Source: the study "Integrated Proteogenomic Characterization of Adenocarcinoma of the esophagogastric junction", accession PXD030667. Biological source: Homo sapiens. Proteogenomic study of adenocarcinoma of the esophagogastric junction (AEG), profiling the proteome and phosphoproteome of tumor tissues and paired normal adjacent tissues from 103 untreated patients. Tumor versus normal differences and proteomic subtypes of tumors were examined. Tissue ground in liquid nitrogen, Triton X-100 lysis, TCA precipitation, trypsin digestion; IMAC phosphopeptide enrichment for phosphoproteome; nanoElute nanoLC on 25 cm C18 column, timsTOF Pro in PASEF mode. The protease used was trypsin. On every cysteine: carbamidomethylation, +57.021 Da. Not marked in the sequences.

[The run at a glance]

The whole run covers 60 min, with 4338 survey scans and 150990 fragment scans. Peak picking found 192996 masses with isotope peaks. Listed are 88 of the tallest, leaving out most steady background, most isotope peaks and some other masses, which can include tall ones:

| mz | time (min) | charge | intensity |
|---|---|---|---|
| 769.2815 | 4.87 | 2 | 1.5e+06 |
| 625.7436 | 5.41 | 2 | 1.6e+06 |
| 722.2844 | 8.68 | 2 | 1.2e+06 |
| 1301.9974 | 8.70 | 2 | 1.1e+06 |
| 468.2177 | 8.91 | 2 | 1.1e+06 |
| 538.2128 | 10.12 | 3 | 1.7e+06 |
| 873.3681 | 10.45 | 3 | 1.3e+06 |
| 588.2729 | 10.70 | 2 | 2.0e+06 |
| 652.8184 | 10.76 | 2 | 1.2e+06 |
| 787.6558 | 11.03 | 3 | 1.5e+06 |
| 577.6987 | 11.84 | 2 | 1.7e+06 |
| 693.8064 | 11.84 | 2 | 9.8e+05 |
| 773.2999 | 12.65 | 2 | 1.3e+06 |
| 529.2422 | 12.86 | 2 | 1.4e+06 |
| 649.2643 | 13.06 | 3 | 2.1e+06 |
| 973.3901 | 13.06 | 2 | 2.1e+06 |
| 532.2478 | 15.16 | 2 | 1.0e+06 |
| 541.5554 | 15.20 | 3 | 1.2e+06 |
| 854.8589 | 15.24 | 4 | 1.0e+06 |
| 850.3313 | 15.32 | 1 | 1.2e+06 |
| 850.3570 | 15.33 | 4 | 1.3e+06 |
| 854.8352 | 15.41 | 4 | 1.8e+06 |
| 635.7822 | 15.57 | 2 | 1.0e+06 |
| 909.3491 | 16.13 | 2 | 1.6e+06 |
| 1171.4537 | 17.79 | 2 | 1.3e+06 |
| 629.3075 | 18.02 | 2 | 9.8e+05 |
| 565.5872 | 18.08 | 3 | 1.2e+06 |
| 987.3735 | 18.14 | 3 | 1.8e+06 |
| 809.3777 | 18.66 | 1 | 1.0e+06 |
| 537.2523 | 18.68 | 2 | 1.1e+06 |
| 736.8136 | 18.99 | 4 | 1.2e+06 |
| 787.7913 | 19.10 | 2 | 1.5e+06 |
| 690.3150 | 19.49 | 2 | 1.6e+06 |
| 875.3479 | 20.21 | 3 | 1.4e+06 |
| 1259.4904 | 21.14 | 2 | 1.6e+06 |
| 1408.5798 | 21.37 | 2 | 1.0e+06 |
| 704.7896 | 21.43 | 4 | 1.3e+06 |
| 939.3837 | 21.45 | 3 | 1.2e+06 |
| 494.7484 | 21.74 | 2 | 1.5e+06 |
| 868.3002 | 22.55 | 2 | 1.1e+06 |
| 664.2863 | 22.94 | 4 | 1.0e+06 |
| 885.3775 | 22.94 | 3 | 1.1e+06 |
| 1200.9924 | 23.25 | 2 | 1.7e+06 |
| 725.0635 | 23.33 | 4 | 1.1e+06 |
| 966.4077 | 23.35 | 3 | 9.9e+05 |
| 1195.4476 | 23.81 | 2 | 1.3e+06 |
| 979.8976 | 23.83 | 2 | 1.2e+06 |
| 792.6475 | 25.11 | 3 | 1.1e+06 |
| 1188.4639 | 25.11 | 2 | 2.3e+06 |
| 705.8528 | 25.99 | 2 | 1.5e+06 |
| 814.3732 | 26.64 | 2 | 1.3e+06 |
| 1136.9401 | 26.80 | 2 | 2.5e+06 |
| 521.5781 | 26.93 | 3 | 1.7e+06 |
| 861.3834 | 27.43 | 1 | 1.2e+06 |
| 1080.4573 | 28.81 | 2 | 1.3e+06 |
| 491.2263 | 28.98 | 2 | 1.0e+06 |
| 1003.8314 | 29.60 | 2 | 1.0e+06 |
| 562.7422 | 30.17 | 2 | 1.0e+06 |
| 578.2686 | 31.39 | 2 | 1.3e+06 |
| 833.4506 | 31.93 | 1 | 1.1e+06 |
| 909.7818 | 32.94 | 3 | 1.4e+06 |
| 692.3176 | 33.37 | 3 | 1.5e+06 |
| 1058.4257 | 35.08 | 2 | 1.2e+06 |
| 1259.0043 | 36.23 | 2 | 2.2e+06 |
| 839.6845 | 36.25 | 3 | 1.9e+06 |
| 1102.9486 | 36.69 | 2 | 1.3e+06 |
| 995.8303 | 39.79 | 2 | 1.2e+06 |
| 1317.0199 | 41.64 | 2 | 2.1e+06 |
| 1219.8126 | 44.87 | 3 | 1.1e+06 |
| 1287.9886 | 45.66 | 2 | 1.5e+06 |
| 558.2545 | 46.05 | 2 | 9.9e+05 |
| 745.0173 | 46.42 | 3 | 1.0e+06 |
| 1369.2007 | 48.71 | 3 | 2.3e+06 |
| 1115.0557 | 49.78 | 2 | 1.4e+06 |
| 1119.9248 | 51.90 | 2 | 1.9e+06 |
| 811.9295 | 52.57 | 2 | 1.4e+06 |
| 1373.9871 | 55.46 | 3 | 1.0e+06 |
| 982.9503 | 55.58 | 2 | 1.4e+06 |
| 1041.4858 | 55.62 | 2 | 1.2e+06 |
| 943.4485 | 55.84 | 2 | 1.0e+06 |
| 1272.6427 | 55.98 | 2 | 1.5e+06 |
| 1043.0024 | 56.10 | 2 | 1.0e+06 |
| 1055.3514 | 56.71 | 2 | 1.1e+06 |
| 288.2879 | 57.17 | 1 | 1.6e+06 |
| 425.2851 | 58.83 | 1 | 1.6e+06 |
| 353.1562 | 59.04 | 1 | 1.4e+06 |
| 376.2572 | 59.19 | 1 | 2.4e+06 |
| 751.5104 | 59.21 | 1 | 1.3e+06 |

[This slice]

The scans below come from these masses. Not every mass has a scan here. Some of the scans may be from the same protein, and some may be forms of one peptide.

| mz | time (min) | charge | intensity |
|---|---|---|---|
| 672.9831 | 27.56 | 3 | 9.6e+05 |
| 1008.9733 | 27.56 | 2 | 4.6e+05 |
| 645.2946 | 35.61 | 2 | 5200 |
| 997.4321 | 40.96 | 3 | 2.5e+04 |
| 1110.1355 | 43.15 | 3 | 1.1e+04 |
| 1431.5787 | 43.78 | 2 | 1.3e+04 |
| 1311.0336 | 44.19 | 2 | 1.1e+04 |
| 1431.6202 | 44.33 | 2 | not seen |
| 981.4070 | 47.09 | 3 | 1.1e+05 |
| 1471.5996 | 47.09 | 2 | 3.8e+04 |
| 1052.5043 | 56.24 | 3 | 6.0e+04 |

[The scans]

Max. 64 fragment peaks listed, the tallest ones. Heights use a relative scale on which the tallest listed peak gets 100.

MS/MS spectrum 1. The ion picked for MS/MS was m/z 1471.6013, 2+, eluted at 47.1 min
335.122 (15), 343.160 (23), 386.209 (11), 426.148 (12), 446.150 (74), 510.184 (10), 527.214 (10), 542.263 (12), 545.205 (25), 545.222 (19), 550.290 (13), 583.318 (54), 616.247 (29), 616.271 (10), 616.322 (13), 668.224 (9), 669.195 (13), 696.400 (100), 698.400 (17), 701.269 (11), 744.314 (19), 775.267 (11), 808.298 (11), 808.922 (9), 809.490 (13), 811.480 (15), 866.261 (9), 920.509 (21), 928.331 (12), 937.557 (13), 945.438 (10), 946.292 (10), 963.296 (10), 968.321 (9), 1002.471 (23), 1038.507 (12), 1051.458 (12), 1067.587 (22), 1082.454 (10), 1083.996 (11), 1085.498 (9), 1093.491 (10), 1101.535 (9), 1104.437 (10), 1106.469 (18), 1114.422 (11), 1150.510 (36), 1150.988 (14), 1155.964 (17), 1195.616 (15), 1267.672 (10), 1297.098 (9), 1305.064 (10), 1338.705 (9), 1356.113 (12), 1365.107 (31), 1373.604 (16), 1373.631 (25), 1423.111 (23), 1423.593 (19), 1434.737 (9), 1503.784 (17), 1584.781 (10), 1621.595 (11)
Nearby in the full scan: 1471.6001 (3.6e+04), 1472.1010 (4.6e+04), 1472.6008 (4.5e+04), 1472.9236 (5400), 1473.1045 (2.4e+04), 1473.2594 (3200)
Potential peptides:
- DSDQVAQS[Phospho]DGEES[Phospho]PAAEEQLLGEHIK (prob. 99%)
Source protein: Protein transport protein Sec31A (SEC31A, O94979)
Explained peaks:
ion	m/z
y6	696.400
b4	446.150
y5	583.318
y21-H3PO4++	1150.510
y25-H3PO4++	1365.107
b6	616.247
internal DQV	343.160
y8-NH3	920.509
b5	545.222
b7	744.314
y14-H3PO4	1503.784
y10	1195.616
y7	809.490
y8	937.557
b11-H3PO4	1114.422
b5-H2O	527.214
y13	1434.737

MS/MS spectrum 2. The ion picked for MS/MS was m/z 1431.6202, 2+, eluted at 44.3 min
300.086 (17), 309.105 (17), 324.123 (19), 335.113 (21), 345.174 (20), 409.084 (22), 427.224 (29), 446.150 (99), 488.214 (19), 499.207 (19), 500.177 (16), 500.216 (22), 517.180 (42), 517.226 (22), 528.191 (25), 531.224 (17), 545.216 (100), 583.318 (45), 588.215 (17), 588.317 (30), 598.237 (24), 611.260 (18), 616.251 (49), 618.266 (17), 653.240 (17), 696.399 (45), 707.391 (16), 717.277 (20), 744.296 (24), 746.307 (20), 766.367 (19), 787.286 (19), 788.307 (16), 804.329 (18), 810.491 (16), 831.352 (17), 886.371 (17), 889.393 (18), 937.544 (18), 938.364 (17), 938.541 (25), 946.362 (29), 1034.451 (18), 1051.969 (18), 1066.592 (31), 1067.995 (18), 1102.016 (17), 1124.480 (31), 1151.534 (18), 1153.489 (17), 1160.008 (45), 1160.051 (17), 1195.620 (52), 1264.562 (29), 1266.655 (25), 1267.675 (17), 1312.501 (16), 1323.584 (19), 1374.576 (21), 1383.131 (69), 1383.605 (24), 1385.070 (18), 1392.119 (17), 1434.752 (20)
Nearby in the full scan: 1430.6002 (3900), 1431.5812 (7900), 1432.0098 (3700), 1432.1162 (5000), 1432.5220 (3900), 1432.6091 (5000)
Compared with scan 1, this peptide measures about 79.96 Da lighter. The peaks in common include that scan's b4, b5, b6, y5, y6, y8, y10 and y13.
Potential peptides:
- DSDQVAQSDGEES[Phospho]PAAEEQLLGEHIK (prob. 85%)
Source protein: Protein transport protein Sec31A (SEC31A, O94979)
Explained peaks:
ion	m/z
b5	545.216
b4	446.150
y10	1195.620
b6	616.251
y5	583.318
y6	696.399
y9	1066.592
y23-NH3++	1264.562
b9	946.362
y11	1266.655
b5-NH3	528.191
b6-H2O	598.237
a5	517.226
y13	1434.752
y8	937.544
b8	831.352
y22-H3PO4++	1160.051
b3-H2O	300.086

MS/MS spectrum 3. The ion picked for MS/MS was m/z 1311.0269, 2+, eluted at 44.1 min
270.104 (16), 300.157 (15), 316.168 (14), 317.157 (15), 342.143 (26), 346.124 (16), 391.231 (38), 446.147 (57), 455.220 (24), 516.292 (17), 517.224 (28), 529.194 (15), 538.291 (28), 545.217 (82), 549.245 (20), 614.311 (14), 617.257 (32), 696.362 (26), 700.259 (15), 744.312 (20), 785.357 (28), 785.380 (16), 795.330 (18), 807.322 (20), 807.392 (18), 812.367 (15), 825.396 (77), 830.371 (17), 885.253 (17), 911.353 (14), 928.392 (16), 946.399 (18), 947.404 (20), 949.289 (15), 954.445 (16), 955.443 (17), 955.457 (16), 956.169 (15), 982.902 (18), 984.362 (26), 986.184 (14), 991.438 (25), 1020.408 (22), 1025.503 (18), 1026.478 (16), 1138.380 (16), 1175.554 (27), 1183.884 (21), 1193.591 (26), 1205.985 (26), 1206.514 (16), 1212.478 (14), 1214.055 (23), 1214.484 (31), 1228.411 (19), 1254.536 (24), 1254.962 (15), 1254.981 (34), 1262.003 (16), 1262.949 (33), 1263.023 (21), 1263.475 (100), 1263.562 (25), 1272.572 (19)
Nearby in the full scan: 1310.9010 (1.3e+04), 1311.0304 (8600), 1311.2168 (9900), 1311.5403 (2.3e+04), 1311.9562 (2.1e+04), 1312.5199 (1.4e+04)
Compared with scan 2, the neutral mass is about 241.19 Da lighter. The peaks in common include scan 2's b4 and b5. Moved by the same mass: that scan's y6 to 455.220 (y4 here), y8 to 696.362 (y6 here), y9 to 825.396 (y7 here), y10 to 954.445 (y8 here), y13 to 1193.591 (y11 here).
Potential peptides:
- DSDQVAQSDGEES[Phospho]PAAEEQLLGEH (prob. 85%)
- DSDQVAQS[Phospho]DGEESPAAEEQLLGEH (prob. 5%)
Same sequence; the site is what is uncertain.
Source protein: Protein transport protein Sec31A (SEC31A, O94979)
Explained peaks, taking the likeliest candidate:
ion	m/z
b5	545.217
y7	825.396
b4	446.147
a5	517.224
y11-H2O	1175.554
y3	342.143
y6	696.362
y11	1193.591
y4	455.220
b7	744.312
y9	1025.503
y7-H2O	807.392
y8 isotope	955.443
y8 isotope	955.457
y8	954.445

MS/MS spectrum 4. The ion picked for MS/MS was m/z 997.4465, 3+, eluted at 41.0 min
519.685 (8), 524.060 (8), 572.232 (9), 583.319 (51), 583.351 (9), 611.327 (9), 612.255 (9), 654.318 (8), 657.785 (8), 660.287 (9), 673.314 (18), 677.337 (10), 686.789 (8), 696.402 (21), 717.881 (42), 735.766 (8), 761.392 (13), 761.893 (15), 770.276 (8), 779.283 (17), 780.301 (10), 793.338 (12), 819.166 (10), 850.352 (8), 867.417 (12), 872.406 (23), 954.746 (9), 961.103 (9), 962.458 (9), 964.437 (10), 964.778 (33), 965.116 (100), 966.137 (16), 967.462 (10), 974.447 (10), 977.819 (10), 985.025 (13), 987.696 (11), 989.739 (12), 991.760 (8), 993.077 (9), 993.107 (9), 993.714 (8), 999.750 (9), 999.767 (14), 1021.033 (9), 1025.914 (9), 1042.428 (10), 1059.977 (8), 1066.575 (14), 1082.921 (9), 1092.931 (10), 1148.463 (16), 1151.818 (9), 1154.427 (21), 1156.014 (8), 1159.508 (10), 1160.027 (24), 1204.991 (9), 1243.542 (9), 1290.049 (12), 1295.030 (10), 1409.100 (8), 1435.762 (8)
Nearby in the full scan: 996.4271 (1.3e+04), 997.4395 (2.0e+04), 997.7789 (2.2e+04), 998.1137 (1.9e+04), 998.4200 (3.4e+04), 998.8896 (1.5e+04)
Against scan 2, this peptide measures about 128.09 Da heavier. Recurring here: scan 2's y5, y6 and y9. Moved by the same mass: that scan's b5 to 673.314 (b6 here).
Potential peptides:
- KDSDQVAQS[Phospho]DGEESPAAEEQLLGEHIK (prob. 70%)
- KDSDQVAQSDGEES[Phospho]PAAEEQLLGEHIK (prob. 20%)
Same sequence; the site is what is uncertain.
Source protein: Protein transport protein Sec31A (SEC31A, O94979)
Explained peaks, taking the likeliest candidate:
ion	m/z
precursor-H3PO4+++ isotope	965.116
y5	583.319
y13++	717.881
precursor-H3PO4+++	964.778
b8	872.406
y6	696.402
b10	1154.427
b6	673.314
y14++ isotope	761.893
y9	1066.575
y14++	761.392
b20-H3PO4++	1042.428
y21++	1159.508
y18-H2O++	967.462
b20-NH3++	1082.921
y26+++	954.746
precursor-NH3+++	991.760
b14-NH3++	770.276

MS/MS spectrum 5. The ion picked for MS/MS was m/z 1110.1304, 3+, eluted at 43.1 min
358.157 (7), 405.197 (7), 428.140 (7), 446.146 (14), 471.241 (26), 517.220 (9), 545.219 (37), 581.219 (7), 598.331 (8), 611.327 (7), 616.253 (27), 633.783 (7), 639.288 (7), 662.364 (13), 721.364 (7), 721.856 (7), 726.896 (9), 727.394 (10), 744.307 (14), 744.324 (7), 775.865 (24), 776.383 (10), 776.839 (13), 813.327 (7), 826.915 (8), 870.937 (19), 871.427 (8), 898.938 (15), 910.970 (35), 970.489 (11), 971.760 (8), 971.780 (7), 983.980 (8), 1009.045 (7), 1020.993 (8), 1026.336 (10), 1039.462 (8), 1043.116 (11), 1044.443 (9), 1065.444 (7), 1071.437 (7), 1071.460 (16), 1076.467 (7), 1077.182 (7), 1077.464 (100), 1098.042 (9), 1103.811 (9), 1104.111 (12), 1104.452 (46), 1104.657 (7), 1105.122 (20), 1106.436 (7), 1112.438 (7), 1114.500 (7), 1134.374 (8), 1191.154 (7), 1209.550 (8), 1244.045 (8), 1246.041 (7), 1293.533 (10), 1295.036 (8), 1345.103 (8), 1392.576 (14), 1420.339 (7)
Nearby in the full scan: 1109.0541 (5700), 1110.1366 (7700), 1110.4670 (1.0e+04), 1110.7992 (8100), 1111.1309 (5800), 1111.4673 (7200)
Compared with scan 1, the neutral mass is about 386.18 Da heavier. Recurring here: that scan's b4, b5, b6 and b7.
Potential peptides:
- DSDQVAQS[Phospho]DGEES[Phospho]PAAEEQLLGEHIKEEK (prob. 90%)
Source protein: Protein transport protein Sec31A (SEC31A, O94979)
Explained peaks:
ion	m/z
precursor-H3PO4+++	1077.464
precursor-NH3+++	1104.452
b5	545.219
y16++	910.970
b6	616.253
y24++	1392.576
b4	446.146
y11++	662.364
precursor-H2O+++	1104.111
b9	1026.336
y12++ isotope	727.394
y12++	726.896
a5	517.220
y10++	598.331
y14++	826.915
y21++	1209.550
y22-H3PO4++	1244.045
y3	405.197
b7	744.324
y19-H2O++	1114.500
b4-H2O	428.140
b8-H3PO4	813.327

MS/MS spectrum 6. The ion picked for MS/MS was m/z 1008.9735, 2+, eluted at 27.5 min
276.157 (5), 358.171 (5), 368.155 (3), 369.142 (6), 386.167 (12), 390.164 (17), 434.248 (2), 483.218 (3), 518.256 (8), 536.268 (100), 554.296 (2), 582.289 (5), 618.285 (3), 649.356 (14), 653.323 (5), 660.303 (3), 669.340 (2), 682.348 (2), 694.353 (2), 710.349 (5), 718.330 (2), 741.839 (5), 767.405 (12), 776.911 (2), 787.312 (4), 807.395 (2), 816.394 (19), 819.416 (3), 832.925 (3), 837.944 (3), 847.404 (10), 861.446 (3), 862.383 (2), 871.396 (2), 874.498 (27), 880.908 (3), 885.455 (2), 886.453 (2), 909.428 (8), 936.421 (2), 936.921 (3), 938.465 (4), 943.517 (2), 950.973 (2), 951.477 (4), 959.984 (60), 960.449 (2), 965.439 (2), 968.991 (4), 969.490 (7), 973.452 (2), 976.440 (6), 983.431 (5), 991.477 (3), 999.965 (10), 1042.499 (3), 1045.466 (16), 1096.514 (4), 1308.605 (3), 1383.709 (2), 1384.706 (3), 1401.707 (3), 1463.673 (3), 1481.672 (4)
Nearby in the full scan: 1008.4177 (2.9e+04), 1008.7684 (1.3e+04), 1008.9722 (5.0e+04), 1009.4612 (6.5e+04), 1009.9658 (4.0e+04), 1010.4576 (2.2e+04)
Potential peptides:
- AQGEPVAGHES[Phospho]PKIPYEK (prob. 99%)
Source protein: Protein transport protein Sec31A (SEC31A, O94979)
Explained peaks:
ion	m/z
y4	536.268
precursor-H3PO4++	959.984
y7	874.498
y14++	816.394
internal PYE	390.164
b11-H3PO4	1045.466
y5	649.356
b4	386.167
y14-H3PO4++	767.405
b9	847.404
precursor-H2O++	999.965
y4-H2O	518.256
y16++	909.428
b10	976.440
b4-NH3	369.142
b6	582.289
a4	358.171
y2	276.157
b7	653.323
b8	710.349
b14	1481.672
y15++	880.908
b5	483.218
b4-H2O	368.155
b14-H2O	1463.673
b14-H3PO4 isotope	1384.706
b16-H2O++	862.383
y17++	973.452
b16++	871.396
y8-H3PO4	943.517
a8	682.348
y12++	718.330
y14-H2O++	807.395
b14-H3PO4	1383.709
y12-H3PO4++	669.340

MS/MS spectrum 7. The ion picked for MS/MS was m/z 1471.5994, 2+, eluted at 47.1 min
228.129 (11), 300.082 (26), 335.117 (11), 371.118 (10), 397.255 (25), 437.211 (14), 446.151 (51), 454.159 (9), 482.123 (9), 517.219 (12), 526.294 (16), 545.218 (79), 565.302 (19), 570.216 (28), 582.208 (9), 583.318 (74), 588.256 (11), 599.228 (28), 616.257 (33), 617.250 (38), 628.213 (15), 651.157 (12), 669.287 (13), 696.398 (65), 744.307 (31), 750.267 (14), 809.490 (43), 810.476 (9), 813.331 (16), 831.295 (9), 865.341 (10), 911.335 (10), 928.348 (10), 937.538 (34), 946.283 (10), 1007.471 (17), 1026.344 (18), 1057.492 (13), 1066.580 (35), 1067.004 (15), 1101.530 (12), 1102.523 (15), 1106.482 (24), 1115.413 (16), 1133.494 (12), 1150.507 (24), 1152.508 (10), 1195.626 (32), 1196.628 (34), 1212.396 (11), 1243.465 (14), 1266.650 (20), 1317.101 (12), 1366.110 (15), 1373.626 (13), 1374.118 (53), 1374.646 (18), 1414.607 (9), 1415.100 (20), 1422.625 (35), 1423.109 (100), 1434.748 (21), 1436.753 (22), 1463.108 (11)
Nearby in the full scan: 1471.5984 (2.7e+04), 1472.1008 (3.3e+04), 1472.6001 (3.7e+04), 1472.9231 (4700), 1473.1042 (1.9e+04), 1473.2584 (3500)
The same precursor as scan 1 and at about the same time. Recurring here: scan 1's b6, b7, y5, y6, y7, y8, y10 and y13.
Potential peptides:
- DSDQVAQS[Phospho]DGEES[Phospho]PAAEEQLLGEHIK (prob. 99%)
Source protein: Protein transport protein Sec31A (SEC31A, O94979)
Explained peaks:
ion	m/z
b5	545.218
y5	583.318
y6	696.398
b4	446.151
y7	809.490
precursor-H3PO4++	1422.625
y9	1066.580
y8	937.538
y10 isotope	1196.628
b6	616.257
y10	1195.626
b7	744.307
b6-NH3	599.228
b3-H2O	300.082
y3	397.255
y21-H3PO4++	1150.507
y13	1434.748
y11	1266.650
y5-H2O	565.302
b9	1026.344
y4	526.294
b8-H3PO4	813.331
internal LGEH	437.211
b12-H3PO4	1243.465
a5	517.219
b11	1212.396
a6	588.256
b9-H3PO4	928.348
internal AQS[Phospho]D	482.123

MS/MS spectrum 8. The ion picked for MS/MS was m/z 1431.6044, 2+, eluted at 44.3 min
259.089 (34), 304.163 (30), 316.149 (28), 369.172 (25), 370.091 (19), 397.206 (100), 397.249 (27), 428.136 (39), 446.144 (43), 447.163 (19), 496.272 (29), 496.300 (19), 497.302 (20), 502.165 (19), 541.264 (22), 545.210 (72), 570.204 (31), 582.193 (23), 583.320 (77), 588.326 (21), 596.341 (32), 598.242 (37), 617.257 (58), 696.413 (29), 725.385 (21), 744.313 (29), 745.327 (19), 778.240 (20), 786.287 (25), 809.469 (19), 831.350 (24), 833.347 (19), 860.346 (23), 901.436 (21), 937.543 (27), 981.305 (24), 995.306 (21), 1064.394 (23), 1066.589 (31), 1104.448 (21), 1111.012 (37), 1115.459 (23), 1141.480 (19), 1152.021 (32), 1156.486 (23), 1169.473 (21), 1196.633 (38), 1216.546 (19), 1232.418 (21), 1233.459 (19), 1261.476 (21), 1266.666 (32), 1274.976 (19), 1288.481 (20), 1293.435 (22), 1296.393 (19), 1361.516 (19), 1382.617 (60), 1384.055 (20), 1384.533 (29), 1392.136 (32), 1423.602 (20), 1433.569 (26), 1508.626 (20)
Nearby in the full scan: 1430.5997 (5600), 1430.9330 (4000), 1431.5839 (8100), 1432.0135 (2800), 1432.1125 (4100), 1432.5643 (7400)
The same precursor as scan 2 and at about the same time. The peaks in common include that scan's b4, b5, b8, y5, y6, y8, y9 and y11.
Potential peptides:
- DSDQVAQSDGEES[Phospho]PAAEEQLLGEHIK (prob. 85%)
Source protein: Protein transport protein Sec31A (SEC31A, O94979)
Explained peaks:
ion	m/z
y5	583.320
b5	545.210
precursor-H3PO4++	1382.617
b4	446.144
b4-H2O	428.136
b6-H2O	598.242
y11	1266.666
y9	1066.589
b7	744.313
y6	696.413
y3	397.249
y8	937.543
b8	831.350
y20-NH3++	1115.459
b12	1261.476

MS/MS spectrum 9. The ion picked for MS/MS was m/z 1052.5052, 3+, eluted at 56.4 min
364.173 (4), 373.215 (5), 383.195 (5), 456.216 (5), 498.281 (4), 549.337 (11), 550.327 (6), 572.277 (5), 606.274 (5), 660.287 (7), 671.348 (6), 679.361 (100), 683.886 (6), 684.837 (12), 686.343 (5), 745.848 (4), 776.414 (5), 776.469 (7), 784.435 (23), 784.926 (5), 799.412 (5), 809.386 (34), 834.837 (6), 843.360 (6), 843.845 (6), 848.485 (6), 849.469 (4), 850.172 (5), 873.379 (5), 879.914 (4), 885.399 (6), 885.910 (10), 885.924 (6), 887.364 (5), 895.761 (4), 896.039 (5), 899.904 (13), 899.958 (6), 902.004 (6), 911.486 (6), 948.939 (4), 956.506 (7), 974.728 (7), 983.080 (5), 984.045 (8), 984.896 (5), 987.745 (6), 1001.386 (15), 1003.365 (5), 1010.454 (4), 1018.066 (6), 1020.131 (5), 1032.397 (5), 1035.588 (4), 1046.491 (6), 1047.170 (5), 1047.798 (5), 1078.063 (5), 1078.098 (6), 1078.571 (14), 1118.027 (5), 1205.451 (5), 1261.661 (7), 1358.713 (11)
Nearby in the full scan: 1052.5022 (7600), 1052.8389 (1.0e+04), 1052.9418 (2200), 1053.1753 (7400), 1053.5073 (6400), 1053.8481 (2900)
Potential peptides:
- LSSS[Phospho]FGNLDPFGTGQPLPPLQIPQQTAQH (prob. 25%)
- LSS[Phospho]SFGNLDPFGTGQPLPPLQIPQQTAQH (prob. 20%)
- LS[Phospho]SSFGNLDPFGTGQPLPPLQIPQQTAQH (prob. 15%)
Same sequence; the site is what is uncertain.
Source protein: Protein transport protein Sec31A (SEC31A, O94979), if the peptide is right
Explained peaks, taking the likeliest candidate:
ion	m/z
y12++	679.361
y7	809.386
y14++	784.435
b9	1001.386
internal PPLQI	549.337
precursor-H2O+++	1046.491
y20++	1078.063
y4	456.216

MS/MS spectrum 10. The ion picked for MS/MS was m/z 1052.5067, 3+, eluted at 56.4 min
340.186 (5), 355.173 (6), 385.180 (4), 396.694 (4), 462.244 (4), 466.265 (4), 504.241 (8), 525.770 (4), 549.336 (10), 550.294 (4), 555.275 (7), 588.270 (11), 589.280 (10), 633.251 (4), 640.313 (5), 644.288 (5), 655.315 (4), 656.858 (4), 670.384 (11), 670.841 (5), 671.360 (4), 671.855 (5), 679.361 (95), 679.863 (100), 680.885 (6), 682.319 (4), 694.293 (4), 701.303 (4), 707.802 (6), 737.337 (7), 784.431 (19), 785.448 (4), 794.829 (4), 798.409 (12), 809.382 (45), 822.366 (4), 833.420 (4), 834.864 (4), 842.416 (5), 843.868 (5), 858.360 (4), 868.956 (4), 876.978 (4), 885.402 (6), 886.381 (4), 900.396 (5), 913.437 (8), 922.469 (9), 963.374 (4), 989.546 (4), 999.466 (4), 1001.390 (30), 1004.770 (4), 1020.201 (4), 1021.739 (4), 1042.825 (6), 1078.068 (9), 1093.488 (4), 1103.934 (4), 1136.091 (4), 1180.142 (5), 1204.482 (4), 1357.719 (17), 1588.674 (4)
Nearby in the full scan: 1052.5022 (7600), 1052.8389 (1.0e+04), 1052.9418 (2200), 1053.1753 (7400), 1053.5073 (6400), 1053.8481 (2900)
Potential peptides:
- LSSS[Phospho]FGNLDPFGTGQPLPPLQIPQQTAQH (prob. 35%)
- LSS[Phospho]SFGNLDPFGTGQPLPPLQIPQQTAQH (prob. 30%)
- LS[Phospho]SSFGNLDPFGTGQPLPPLQIPQQTAQH (prob. 25%)
Same sequence; the site is what is uncertain.
Source protein: Protein transport protein Sec31A (SEC31A, O94979)
Explained peaks, taking the likeliest candidate:
ion	m/z
y12++ isotope	679.863
y12++	679.361
y7	809.382
b9	1001.390
y14++	784.431
y12	1357.719
internal PPLQI	549.336
y20++	1078.068
y8	922.469
b5-H3PO4	504.241
y3	355.173
y12-NH3++	670.841
b8	886.381
y16++	876.978
b15	1588.674
y9++	525.770

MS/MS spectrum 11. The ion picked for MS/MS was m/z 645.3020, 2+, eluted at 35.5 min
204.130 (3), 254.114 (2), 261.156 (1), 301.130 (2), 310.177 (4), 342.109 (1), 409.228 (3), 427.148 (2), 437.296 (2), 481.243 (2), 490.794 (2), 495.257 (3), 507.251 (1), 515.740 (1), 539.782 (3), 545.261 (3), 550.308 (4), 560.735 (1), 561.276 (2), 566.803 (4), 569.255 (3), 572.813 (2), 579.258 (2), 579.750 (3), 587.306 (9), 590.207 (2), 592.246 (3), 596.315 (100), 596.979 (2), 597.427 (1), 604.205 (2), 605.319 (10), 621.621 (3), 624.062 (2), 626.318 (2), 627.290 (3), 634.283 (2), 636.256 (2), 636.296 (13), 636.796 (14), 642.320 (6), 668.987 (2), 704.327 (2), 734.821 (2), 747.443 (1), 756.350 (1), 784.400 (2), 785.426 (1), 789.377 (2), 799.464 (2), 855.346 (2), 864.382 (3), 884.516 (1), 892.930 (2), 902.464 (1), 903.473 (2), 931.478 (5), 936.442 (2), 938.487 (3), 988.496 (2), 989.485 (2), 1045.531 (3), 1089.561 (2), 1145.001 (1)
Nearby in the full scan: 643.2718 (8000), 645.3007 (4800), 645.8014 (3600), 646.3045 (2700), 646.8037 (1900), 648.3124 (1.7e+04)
Potential peptides:
- RPVGAS[Phospho]FSFGGK (prob. 99%)
Source protein: Protein transport protein Sec31A (SEC31A, O94979)
Explained peaks:
ion	m/z
precursor-H3PO4++	596.315
precursor-NH3++	636.796
precursor-H2O++	636.296
y6	642.320
b9-H3PO4	931.478
b6-H3PO4	550.308
b8-H2O	864.382
y2	204.130
y5	495.257
b11-H3PO4	1045.531
y10-H3PO4	938.487
b8-H3PO4	784.400
b10-H3PO4	988.496
y3	261.156

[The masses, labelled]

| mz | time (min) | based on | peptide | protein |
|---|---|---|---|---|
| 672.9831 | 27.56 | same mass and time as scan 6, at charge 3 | AQGEPVAGHES[Phospho]PKIPYEK | SEC31A |
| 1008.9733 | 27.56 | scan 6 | AQGEPVAGHES[Phospho]PKIPYEK | SEC31A |
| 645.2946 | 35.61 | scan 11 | RPVGAS[Phospho]FSFGGK | SEC31A |
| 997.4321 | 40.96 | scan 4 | KDSDQVAQS[Phospho]DGEESPAAEEQLLGEHIK (site uncertain) | SEC31A |
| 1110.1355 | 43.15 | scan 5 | DSDQVAQS[Phospho]DGEES[Phospho]PAAEEQLLGEHIKEEK | SEC31A |
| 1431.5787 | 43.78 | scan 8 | DSDQVAQSDGEES[Phospho]PAAEEQLLGEHIK | SEC31A |
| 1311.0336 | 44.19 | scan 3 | DSDQVAQSDGEES[Phospho]PAAEEQLLGEH (site uncertain) | SEC31A |
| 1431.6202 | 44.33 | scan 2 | DSDQVAQSDGEES[Phospho]PAAEEQLLGEHIK | SEC31A |
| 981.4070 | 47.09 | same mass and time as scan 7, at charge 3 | DSDQVAQS[Phospho]DGEES[Phospho]PAAEEQLLGEHIK | SEC31A |
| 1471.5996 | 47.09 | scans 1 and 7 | DSDQVAQS[Phospho]DGEES[Phospho]PAAEEQLLGEHIK | SEC31A |
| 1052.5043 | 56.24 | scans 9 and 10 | LSSS[Phospho]FGNLDPFGTGQPLPPLQIPQQTAQH (site uncertain) | SEC31A |

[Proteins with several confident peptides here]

- Scans 1, 2, 3, 4, 5, 6, 7, 8, 10 and 11: 7 peptides of Protein transport protein Sec31A (SEC31A, O94979). These scans cover residues 349-377, 392-403, 519-548 and 789-806 of its 1220 residues. Scan 9 may belong here too.